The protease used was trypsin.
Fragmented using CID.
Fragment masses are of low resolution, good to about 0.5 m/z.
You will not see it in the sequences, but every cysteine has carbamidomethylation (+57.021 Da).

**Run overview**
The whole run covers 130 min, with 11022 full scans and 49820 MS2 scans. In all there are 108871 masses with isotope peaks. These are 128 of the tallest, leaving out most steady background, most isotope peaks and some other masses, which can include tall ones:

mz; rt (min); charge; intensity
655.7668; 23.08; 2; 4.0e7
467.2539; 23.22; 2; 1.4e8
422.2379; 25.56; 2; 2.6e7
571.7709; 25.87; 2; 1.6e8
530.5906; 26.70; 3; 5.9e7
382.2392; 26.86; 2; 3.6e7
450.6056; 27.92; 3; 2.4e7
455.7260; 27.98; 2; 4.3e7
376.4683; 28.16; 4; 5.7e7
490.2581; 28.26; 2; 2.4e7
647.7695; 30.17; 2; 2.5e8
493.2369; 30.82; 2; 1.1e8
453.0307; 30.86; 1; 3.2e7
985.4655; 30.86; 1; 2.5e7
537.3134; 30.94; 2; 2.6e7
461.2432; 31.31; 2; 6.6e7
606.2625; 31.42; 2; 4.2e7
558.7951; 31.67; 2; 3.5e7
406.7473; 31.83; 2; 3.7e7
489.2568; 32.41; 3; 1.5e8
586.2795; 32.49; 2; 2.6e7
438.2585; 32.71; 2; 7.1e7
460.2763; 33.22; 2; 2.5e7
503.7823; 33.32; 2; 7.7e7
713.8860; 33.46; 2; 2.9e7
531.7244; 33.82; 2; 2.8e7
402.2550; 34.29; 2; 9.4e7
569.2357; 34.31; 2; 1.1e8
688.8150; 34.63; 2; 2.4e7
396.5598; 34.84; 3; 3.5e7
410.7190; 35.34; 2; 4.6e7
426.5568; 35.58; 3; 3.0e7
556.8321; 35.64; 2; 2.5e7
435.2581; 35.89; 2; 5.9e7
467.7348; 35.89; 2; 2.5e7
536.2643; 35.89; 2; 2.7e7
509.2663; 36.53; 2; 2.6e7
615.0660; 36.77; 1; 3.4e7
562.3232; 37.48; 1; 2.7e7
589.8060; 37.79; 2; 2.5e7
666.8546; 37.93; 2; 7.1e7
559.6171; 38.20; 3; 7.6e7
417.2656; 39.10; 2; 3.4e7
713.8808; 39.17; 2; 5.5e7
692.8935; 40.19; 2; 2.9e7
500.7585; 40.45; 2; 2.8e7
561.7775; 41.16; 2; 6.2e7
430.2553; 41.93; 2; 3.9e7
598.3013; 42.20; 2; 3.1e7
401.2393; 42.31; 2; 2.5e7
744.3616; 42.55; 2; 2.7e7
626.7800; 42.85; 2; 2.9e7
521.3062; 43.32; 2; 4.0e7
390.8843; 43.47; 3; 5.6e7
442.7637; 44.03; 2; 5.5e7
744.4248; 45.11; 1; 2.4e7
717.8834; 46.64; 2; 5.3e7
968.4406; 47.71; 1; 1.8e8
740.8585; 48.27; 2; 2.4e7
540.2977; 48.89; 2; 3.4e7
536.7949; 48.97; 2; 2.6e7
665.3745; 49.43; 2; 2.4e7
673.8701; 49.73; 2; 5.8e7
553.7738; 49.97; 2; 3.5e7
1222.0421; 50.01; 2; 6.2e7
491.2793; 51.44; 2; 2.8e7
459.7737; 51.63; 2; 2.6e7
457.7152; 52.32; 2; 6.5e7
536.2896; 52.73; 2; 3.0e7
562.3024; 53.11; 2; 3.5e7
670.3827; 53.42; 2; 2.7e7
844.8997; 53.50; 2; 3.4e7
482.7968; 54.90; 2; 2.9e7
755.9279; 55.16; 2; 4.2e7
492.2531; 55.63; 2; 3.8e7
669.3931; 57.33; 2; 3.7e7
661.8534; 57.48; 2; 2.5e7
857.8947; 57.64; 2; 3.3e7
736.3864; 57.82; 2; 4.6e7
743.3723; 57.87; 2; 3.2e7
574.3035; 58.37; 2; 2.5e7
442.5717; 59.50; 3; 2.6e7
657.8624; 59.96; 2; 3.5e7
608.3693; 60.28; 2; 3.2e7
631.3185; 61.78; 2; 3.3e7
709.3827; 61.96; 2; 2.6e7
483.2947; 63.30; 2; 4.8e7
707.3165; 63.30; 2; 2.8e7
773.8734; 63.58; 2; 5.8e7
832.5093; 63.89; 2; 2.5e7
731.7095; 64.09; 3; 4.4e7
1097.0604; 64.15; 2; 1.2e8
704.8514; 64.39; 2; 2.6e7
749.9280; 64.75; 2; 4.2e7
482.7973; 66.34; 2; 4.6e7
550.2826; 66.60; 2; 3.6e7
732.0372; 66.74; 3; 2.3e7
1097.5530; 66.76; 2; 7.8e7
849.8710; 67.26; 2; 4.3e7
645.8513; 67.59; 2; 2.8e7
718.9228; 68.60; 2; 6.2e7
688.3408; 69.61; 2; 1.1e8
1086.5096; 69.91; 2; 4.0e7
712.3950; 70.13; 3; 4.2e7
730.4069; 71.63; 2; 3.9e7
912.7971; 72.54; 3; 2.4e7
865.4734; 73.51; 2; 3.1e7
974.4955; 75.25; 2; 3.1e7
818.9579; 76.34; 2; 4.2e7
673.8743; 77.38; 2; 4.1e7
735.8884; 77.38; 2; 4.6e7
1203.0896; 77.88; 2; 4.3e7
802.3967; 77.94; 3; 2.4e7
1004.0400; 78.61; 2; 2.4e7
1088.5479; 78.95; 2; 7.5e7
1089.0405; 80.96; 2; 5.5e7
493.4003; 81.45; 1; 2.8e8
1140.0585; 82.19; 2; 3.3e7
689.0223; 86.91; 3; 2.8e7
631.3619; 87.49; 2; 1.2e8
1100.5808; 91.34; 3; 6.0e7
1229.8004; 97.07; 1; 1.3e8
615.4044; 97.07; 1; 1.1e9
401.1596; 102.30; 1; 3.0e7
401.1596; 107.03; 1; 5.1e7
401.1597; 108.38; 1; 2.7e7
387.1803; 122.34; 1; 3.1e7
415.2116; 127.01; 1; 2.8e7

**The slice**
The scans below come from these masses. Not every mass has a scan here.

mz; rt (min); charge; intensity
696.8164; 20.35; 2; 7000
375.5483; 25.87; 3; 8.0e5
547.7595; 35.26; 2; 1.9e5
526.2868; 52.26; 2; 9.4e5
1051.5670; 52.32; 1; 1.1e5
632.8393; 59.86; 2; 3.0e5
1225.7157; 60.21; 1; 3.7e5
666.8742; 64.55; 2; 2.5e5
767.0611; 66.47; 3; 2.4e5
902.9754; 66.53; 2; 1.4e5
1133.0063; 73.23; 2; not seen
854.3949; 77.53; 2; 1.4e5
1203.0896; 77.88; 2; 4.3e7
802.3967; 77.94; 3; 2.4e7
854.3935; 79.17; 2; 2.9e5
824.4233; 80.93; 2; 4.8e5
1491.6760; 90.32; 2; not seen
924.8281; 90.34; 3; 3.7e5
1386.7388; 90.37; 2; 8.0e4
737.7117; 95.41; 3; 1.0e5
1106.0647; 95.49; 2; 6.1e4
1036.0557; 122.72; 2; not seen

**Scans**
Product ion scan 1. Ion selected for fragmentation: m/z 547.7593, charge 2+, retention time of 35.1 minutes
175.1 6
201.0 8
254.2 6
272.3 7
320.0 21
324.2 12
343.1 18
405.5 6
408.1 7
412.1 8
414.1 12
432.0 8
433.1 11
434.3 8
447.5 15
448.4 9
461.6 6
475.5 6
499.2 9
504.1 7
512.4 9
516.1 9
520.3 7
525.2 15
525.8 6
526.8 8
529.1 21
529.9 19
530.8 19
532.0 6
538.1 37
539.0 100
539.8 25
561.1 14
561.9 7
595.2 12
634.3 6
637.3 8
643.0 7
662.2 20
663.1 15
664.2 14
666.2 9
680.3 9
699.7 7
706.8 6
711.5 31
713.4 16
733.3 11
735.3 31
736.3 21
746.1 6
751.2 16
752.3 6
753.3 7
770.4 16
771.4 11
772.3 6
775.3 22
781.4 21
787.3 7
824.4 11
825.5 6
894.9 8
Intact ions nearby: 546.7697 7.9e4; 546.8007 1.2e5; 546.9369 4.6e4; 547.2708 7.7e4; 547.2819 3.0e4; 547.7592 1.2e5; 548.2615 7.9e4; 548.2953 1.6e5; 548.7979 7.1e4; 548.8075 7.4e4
Assignments: {"175.1": "y1 +R", "432.0": "y3 +EQ", "561.1": "y4 +E", "662.2": "y5 +T", "775.3": "y6 +L", "461.6": "y7^2 +F", "320.0": "b3 +DGF", "433.1": "b4 +L", "414.1": "y3-18", "516.1": "b5-18", "539.0": "prec-18^2"}
Best candidate: DGFLTEEQR
Probability: 99%
Other contenders: n/a

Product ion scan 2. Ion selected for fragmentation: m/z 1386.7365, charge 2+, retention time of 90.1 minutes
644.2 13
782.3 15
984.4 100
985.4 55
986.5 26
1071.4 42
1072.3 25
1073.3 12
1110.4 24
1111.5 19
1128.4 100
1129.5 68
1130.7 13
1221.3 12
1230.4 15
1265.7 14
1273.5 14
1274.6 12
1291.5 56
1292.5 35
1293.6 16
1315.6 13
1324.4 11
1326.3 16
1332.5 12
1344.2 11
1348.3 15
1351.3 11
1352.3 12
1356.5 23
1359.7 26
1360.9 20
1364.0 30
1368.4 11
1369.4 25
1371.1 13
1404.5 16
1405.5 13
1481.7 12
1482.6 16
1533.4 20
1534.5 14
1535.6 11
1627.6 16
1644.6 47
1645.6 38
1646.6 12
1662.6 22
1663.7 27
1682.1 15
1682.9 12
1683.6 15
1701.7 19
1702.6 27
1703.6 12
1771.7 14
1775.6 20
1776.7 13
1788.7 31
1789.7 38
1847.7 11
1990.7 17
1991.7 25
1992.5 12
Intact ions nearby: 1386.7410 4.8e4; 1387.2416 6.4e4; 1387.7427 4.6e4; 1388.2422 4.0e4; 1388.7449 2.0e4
Assignments: {"644.2": "y6", "984.4": "y9 +PQD", "1071.4": "y10 +S", "1128.4": "y11 +G", "1291.5": "y12 +Y", "1404.5": "y13 +L", "1533.4": "y14 +E", "1662.6": "y15 +E", "1775.6": "y16 +I", "1990.7": "y19 +GSA", "782.3": "b8", "1110.4": "b12", "1368.4": "b14 +EE", "1481.7": "b15 +L", "1644.6": "b16 +Y", "1701.7": "b17 +G", "1788.7": "b18 +S", "1627.6": "b16-17", "1771.7": "b18-17", "985.4": "y9+i", "1072.3": "y10+i", "1111.5": "b12+i", "1129.5": "y11+i", "1292.5": "y12+i", "1405.5": "y13+i", "1534.5": "y14+i", "1645.6": "b16+i", "1663.7": "y15+i", "1776.7": "y16+i", "1789.7": "b18+i", "1991.7": "y19+i"}
Best candidate: ILSGIAQVGSAIEELYGSPQDIEGVVK
Probability: 90%
Other contenders: n/a

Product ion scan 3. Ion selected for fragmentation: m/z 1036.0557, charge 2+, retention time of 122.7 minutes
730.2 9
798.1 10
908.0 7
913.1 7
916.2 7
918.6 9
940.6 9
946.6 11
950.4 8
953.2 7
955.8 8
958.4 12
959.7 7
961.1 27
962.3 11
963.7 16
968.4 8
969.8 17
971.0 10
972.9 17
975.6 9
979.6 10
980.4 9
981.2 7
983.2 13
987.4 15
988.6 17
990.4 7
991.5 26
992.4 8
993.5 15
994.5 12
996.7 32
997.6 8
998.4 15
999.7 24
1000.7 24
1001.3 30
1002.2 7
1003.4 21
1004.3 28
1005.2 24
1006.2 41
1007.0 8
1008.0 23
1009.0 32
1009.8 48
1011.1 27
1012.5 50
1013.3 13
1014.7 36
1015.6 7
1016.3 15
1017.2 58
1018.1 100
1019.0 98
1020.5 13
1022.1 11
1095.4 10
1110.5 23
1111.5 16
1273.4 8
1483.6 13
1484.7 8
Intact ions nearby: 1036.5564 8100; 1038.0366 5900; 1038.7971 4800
Assignments: {"1110.5": "y10", "979.6": "y17^2", "798.1": "b7 or y14-18^2", "1111.5": "y10+i"}
Best candidate: [+42.0106]-AMVDEPLYPIAVLIDELK
Probability: 25%
Other contenders: n/a

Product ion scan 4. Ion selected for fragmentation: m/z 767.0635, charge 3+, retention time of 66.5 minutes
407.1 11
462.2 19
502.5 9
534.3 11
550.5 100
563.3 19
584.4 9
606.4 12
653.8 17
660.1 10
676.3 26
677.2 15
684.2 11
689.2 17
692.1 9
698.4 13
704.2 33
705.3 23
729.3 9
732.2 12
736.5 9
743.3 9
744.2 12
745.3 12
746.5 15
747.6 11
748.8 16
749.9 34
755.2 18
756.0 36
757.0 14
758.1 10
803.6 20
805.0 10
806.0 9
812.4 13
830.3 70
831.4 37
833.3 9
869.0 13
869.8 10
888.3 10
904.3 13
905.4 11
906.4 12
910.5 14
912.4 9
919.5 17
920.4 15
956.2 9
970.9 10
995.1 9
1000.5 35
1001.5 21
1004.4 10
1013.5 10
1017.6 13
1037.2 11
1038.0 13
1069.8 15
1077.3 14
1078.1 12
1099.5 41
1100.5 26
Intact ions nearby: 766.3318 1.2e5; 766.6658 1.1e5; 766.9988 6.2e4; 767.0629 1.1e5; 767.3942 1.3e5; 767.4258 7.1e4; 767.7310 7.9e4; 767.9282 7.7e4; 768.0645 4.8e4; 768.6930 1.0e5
Assignments: {"462.2": "y4", "563.3": "y5 +T", "676.3": "y6 +I", "904.3": "y8 +DL", "1004.4": "b9", "584.4": "b10^2 +Y", "698.4": "b12^2 +EV", "756.0": "b13^2 +D", "812.4": "b14^2 +L", "869.0": "b15^2 +I", "919.5": "b16^2 +T", "1077.3": "b19^2 +TLT", "677.2": "y6+i"}
Best candidate: SRETVSQTDYEVDLITTLTK
Probability: 75%
Other contenders: n/a

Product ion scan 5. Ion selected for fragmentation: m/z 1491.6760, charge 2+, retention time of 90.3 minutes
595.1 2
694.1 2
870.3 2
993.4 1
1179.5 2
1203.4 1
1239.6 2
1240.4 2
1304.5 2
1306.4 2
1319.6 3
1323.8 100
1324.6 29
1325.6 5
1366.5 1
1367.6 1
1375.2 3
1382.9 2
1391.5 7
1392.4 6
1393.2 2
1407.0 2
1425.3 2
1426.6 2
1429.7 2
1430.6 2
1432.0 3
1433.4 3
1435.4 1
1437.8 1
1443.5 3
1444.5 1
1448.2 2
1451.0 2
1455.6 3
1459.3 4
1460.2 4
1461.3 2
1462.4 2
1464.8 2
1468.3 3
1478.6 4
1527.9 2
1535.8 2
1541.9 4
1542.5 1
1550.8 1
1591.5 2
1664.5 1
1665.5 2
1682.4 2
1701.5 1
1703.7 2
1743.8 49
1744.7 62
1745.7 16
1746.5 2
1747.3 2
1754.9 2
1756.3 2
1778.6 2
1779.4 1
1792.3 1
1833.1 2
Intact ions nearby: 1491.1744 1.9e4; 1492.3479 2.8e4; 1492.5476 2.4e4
Assignments: {"1179.5": "y10", "1391.5": "y12 +PD", "1478.6": "y13 +S", "1319.6": "y23^2", "1375.2": "y24-18^2", "1392.4": "y12+i"}
Best candidate: LTEGPWTDTMANWSPDGEWIVFASDR as its M+1 isotope
Probability: 85%
Other contenders: n/a

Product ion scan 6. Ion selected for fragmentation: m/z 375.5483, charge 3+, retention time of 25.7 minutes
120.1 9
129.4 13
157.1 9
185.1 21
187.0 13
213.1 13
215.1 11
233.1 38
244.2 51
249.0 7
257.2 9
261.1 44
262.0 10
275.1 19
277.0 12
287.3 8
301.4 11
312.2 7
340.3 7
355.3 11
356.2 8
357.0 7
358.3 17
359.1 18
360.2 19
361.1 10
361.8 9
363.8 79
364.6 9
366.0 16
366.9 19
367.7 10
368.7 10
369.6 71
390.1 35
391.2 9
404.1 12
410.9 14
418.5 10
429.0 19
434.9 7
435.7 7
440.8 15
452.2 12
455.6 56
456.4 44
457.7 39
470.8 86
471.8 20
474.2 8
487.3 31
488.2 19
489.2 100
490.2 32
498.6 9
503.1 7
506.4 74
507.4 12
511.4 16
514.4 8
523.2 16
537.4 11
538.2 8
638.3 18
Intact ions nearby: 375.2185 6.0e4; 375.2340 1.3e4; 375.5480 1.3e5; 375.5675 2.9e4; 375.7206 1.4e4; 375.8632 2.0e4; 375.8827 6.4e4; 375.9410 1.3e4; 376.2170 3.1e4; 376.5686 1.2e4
Assignments: {"275.1": "y2 +KK", "390.1": "y3 +D", "487.3": "y4 +P", "244.2": "y4^2", "249.0": "y7^3 +AAD", "457.7": "y9^2 +GL", "514.4": "y10^2 +L", "452.2": "b5", "523.2": "b6 +A", "638.3": "b7 +D", "369.6": "prec-18^3", "391.2": "y3+i"}
Best candidate: PLGLAADPDKK
Probability: 99%
Other contenders: n/a

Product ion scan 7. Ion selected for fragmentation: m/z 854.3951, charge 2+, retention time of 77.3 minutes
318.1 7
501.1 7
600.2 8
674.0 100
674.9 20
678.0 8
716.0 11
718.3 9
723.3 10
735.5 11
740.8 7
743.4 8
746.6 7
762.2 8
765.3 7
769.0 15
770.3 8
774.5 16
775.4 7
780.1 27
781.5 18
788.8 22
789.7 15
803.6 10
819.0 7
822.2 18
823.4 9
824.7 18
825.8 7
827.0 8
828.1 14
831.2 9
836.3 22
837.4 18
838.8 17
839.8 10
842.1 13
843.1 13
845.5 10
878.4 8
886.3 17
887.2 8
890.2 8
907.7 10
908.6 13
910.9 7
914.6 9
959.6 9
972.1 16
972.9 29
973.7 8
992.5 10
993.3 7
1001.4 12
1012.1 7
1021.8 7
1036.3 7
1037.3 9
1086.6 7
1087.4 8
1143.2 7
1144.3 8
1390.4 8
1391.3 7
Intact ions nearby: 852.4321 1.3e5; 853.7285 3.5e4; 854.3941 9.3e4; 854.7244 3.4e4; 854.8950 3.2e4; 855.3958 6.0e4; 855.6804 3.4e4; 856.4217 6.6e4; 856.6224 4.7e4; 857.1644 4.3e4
Assignments: {"318.1": "y2 +WL", "678.0": "y5 +LSC", "765.3": "y6 +S", "822.2": "y7 +G", "992.5": "y9 +GL", "746.6": "y13^2", "716.0": "b6", "886.3": "b8 +GL", "1143.2": "b11 +GSL", "1390.4": "b13 +SC", "845.5": "prec-18^2", "887.2": "b8+i", "993.3": "y9+i", "1391.3": "b13+i"}
Best candidate: SQFHTN[+0.9840]GLGSLSCWL
Probability: 60%
Other contenders: SQ[+0.9840]FHTNGLGSLSCWL (prob. 25%)
The doubt is over which residue is modified.

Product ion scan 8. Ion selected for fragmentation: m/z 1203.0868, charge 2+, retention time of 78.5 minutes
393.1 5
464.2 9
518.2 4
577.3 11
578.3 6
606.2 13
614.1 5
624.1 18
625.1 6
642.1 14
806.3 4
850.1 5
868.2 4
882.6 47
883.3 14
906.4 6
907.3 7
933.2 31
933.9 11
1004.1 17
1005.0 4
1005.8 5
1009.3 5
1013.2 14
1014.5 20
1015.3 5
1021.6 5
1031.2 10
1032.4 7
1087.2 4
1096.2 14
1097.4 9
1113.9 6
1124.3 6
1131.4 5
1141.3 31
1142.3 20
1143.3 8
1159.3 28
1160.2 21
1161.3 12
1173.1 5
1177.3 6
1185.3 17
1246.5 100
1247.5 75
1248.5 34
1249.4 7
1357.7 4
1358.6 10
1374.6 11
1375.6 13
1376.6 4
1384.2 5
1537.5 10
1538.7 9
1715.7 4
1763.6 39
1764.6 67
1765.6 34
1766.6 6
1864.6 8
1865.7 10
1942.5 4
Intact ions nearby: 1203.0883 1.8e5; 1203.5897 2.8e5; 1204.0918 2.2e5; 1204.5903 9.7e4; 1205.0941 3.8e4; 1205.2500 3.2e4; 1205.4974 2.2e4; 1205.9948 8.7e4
Assignments: {"393.1": "y3 +AFR", "464.2": "y4 +A", "577.3": "y5 +L", "906.4": "y8 +TDI", "1246.5": "y11 +PQD", "1374.6": "y12 +Q", "1537.5": "y13 +Y", "1763.6": "y15 +PE", "882.6": "y15^2", "1864.6": "y16 +T", "933.2": "y16^2", "1014.5": "y17^2 +Y", "1096.2": "y18^2 +Y", "642.1": "b5", "868.2": "b7 +PE", "1031.2": "b8 +Y", "1159.3": "b9 +Q", "1715.7": "b14", "624.1": "b5-18", "850.1": "b7-18", "1013.2": "b8-18", "1141.3": "b9-18", "614.1": "a5", "578.3": "y5+i", "1160.2": "b9+i", "1247.5": "y11+i", "1538.7": "y13+i", "1865.7": "y16+i"}
Best candidate: LTYYTPEYQPQDTDILAAFR
Probability: 99%
Other contenders: n/a

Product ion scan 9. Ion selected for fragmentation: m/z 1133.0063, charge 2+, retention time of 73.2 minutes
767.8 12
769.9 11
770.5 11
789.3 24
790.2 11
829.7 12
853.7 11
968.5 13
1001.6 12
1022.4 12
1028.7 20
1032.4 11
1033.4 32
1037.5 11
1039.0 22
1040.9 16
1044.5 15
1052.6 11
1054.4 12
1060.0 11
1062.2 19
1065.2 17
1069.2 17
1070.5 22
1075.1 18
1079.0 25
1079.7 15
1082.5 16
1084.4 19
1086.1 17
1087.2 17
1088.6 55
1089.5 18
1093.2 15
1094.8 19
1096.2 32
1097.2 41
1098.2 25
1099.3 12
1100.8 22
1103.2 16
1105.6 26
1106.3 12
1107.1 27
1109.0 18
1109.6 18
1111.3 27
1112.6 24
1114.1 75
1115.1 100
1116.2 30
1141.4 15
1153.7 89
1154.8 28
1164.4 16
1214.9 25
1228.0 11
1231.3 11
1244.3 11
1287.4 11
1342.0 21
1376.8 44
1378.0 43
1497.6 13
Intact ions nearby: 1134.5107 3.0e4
Assignments: nothing assigned
Best candidate: not identified

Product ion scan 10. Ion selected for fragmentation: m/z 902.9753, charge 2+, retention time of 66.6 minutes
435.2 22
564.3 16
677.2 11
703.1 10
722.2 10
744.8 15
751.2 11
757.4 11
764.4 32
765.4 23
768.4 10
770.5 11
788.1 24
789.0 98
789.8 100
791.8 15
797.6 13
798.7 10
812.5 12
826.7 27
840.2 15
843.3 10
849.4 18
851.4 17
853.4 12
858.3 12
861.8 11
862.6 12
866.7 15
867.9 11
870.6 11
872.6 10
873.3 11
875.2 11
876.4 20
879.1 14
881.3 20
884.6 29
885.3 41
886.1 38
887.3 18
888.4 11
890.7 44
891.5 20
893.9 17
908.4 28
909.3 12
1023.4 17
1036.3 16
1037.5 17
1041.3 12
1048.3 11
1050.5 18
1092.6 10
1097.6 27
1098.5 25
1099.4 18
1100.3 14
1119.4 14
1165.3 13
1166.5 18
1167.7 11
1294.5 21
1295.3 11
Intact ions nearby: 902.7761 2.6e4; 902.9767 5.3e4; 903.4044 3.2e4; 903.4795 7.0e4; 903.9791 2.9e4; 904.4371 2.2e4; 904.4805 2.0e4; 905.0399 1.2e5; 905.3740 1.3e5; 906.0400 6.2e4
Assignments: {"435.2": "y3 +FLR", "564.3": "y4 +E", "677.2": "y5 +L", "764.4": "y6 +S", "851.4": "y7 +S", "908.4": "y8 +G", "1036.3": "y9 +Q", "1165.3": "y10 +E", "1294.5": "y11 +E", "768.4": "y13^2 +LQ", "853.4": "y15^2 +LG", "1041.3": "b10", "751.2": "b7-18", "1023.4": "b10-18", "893.9": "prec-18^2", "909.3": "y8+i", "1295.3": "y11+i"}
Best candidate: VLGLQEEQGSSLEFLR
Probability: 99%
Other contenders: n/a

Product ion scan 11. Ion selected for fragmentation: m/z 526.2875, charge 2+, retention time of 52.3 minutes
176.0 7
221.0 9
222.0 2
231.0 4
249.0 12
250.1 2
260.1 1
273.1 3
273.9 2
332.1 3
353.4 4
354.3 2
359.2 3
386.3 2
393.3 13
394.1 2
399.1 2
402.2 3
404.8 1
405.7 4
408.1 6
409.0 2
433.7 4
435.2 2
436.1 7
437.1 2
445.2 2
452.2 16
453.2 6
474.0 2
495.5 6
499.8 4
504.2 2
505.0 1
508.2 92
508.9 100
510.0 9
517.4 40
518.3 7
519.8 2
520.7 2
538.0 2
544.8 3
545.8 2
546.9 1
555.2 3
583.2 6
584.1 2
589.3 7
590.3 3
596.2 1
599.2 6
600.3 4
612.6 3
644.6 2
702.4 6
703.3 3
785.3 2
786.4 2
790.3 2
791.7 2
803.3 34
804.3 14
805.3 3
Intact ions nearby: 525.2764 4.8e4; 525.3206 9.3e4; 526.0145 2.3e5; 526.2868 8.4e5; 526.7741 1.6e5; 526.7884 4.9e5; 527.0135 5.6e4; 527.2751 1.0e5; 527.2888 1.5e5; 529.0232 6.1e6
Assignments: {"359.2": "y3 +VLK", "589.3": "y5 +DD", "702.4": "y6 +I", "803.3": "y7 +T", "249.0": "b2 +FT", "785.3": "y7-18", "393.3": "y7-18^2", "231.0": "b2-18", "332.1": "b3-18", "221.0": "a2", "435.2": "a4", "517.4": "prec-18^2", "590.3": "y5+i", "703.3": "y6+i", "804.3": "y7+i"}
Best candidate: FTTIDDVLK
Probability: 99%
Other contenders: n/a

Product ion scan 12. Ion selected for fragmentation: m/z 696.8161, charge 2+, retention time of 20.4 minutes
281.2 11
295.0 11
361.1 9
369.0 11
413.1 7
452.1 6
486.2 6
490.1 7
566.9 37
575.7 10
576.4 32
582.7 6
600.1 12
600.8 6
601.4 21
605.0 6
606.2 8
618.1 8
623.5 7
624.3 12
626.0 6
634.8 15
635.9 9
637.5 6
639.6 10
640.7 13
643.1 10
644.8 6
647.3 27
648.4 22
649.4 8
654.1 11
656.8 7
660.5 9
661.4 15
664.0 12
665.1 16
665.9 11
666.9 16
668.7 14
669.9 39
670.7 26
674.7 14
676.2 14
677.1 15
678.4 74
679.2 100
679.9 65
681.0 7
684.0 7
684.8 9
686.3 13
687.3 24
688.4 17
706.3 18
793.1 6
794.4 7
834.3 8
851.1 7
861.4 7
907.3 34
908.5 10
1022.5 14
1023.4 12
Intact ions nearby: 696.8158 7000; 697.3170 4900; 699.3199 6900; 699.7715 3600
Assignments: {"361.1": "y3 +SVR", "490.1": "y4 +E", "706.3": "y6 +TD", "793.1": "y7 +S", "907.3": "y9 +GG", "1022.5": "y10 +D", "575.7": "y11^2 +Q", "486.2": "b4", "600.1": "b6 +GG", "687.3": "b7 +S", "566.9": "y11-18^2", "908.5": "y9+i"}
Best candidate: LEQDGGSTDESVR
Probability: 99%
Other contenders: n/a

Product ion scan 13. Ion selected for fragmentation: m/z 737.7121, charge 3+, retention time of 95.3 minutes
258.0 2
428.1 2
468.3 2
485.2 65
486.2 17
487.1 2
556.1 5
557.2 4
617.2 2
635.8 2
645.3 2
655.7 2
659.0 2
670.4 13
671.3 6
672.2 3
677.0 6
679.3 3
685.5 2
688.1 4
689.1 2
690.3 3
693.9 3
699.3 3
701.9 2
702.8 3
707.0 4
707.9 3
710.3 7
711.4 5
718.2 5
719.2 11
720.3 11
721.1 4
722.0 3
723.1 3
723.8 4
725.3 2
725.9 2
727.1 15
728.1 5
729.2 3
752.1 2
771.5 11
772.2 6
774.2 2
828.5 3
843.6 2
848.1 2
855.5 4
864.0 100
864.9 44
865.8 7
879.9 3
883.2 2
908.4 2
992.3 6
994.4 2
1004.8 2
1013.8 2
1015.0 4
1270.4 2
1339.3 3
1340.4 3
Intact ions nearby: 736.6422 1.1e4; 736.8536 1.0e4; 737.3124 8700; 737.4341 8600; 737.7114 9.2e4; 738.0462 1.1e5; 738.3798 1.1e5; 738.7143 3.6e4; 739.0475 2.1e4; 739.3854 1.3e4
Assignments: {"485.2": "y4", "556.1": "y5 +A", "1013.8": "y18^2", "617.2": "b6", "992.3": "b9 +MMI", "679.3": "b12^2 +DYS", "771.5": "b14^2 +IA", "828.5": "b15^2 +N", "864.0": "b16^2 +A", "727.1": "b13-18^2", "670.4": "y6 or b12-18^2", "486.2": "y4+i"}
Best candidate: AIGFIDMMIDYSIANAPLQK
Probability: 99%
Other contenders: n/a

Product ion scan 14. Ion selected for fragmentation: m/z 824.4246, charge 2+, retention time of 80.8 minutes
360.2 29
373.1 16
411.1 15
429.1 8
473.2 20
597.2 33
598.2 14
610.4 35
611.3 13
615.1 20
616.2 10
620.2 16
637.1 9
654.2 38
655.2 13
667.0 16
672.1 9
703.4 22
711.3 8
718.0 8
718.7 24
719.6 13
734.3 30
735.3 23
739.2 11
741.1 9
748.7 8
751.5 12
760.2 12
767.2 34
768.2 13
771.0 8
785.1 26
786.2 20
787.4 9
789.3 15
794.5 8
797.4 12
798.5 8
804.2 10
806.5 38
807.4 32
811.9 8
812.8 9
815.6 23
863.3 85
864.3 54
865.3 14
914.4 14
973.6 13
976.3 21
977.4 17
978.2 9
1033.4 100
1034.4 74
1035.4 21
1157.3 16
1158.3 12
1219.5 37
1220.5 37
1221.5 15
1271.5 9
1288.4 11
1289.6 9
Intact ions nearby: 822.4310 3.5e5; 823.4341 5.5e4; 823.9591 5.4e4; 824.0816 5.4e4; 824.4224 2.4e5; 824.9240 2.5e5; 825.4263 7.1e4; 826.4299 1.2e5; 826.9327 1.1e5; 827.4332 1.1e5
Assignments: {"360.2": "y3 +NVK", "473.2": "y4 +L", "620.2": "y5 +F", "734.3": "y6 +N", "863.3": "y7 +E", "976.3": "y8 +I", "1033.4": "y9 +G", "1219.5": "y10 +W", "610.4": "y10^2", "703.4": "y12^2 +GE", "429.1": "b4", "615.1": "b5 +W", "672.1": "b6 +G", "914.4": "b8 +IE", "1288.4": "b11 +NFL", "411.1": "b4-18", "597.2": "b5-18", "654.2": "b6-18", "767.2": "b7-18", "1157.3": "b10-18", "1271.5": "b11-17", "598.2": "b5-18+i", "616.2": "b5+i", "655.2": "b6-18+i", "768.2": "b7-18+i", "864.3": "y7+i", "977.4": "y8+i", "1034.4": "y9+i", "1158.3": "b10-18+i", "1289.6": "b11+i"}
Best candidate: ELGEWGIENFLNVK
Probability: 99%
Other contenders: n/a

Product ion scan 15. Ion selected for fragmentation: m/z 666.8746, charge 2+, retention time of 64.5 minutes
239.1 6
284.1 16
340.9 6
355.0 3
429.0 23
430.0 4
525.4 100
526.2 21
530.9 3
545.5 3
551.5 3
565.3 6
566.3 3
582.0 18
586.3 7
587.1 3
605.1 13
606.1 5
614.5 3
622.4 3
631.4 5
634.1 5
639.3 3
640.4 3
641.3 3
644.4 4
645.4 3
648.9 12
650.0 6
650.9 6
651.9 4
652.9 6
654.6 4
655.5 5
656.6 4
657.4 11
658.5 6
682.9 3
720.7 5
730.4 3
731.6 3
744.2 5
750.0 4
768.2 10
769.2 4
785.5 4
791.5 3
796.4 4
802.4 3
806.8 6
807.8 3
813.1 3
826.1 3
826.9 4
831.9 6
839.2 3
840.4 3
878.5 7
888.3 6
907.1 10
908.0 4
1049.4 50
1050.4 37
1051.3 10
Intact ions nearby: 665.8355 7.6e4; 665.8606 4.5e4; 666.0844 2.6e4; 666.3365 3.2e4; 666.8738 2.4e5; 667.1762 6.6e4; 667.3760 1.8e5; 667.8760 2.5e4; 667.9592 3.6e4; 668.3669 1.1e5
Assignments: {"605.1": "y5", "768.2": "y6 +Y", "1049.4": "y9 +PLA", "525.4": "y9^2", "582.0": "y10^2 +I", "284.1": "b3 +GLI", "565.3": "b6 +PLA", "566.3": "b6+i", "606.1": "y5+i", "769.2": "y6+i", "1050.4": "y9+i"}
Best candidate: GLIPLAYDIETK
Probability: 90%
Other contenders: n/a

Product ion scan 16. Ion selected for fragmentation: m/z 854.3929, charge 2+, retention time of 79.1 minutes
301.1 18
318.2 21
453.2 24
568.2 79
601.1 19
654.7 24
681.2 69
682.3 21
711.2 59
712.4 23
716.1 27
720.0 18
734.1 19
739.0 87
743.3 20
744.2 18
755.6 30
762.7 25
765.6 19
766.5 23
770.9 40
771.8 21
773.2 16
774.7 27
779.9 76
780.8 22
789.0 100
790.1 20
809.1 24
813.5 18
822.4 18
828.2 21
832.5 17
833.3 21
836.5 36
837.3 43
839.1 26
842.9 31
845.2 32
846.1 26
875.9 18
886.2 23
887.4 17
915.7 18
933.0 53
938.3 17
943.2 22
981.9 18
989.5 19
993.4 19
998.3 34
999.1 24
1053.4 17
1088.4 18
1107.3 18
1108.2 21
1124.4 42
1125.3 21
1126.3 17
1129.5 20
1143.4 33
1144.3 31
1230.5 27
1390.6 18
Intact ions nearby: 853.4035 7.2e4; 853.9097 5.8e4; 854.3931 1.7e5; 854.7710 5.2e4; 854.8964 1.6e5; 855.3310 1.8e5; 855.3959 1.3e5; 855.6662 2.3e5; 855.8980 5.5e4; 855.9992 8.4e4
Assignments: {"318.2": "y2 +WL", "822.4": "y7", "1107.3": "y10 +N[+0.9840]GL", "601.1": "b5", "716.1": "b6 +N[+0.9840]", "773.2": "b7 +G", "886.2": "b8 +L", "943.2": "b9 +G", "1143.4": "b11 +SL", "1230.5": "b12 +S", "1390.6": "b13 +C", "789.0": "b14^2 +W", "845.2": "prec-18^2"}
Best candidate: SQFHTN[+0.9840]GLGSLSCWL
Probability: 95%
Other contenders: n/a

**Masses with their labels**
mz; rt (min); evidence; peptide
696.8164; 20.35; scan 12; LEQDGGSTDESVR
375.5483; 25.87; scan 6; PLGLAADPDKK
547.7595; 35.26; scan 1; DGFLTEEQR
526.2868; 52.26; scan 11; FTTIDDVLK
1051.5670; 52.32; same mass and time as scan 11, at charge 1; FTTIDDVLK
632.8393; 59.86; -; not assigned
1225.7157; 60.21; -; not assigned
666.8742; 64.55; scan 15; GLIPLAYDIETK
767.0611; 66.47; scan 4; SRETVSQTDYEVDLITTLTK (uncertain)
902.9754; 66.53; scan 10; VLGLQEEQGSSLEFLR
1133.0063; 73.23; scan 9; not assigned
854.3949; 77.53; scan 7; SQFHTN[+0.9840]GLGSLSCWL (site uncertain)
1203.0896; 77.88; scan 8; LTYYTPEYQPQDTDILAAFR
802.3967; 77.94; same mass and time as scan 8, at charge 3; LTYYTPEYQPQDTDILAAFR
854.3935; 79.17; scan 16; SQFHTN[+0.9840]GLGSLSCWL
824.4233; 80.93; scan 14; ELGEWGIENFLNVK
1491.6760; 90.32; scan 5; LTEGPWTDTMANWSPDGEWIVFASDR as its M+1 isotope
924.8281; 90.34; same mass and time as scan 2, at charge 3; ILSGIAQVGSAIEELYGSPQDIEGVVK
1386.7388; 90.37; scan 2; ILSGIAQVGSAIEELYGSPQDIEGVVK
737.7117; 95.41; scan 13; AIGFIDMMIDYSIANAPLQK
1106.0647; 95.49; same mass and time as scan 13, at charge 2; AIGFIDMMIDYSIANAPLQK
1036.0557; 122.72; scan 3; [+42.0106]-AMVDEPLYPIAVLIDELK (only a guess)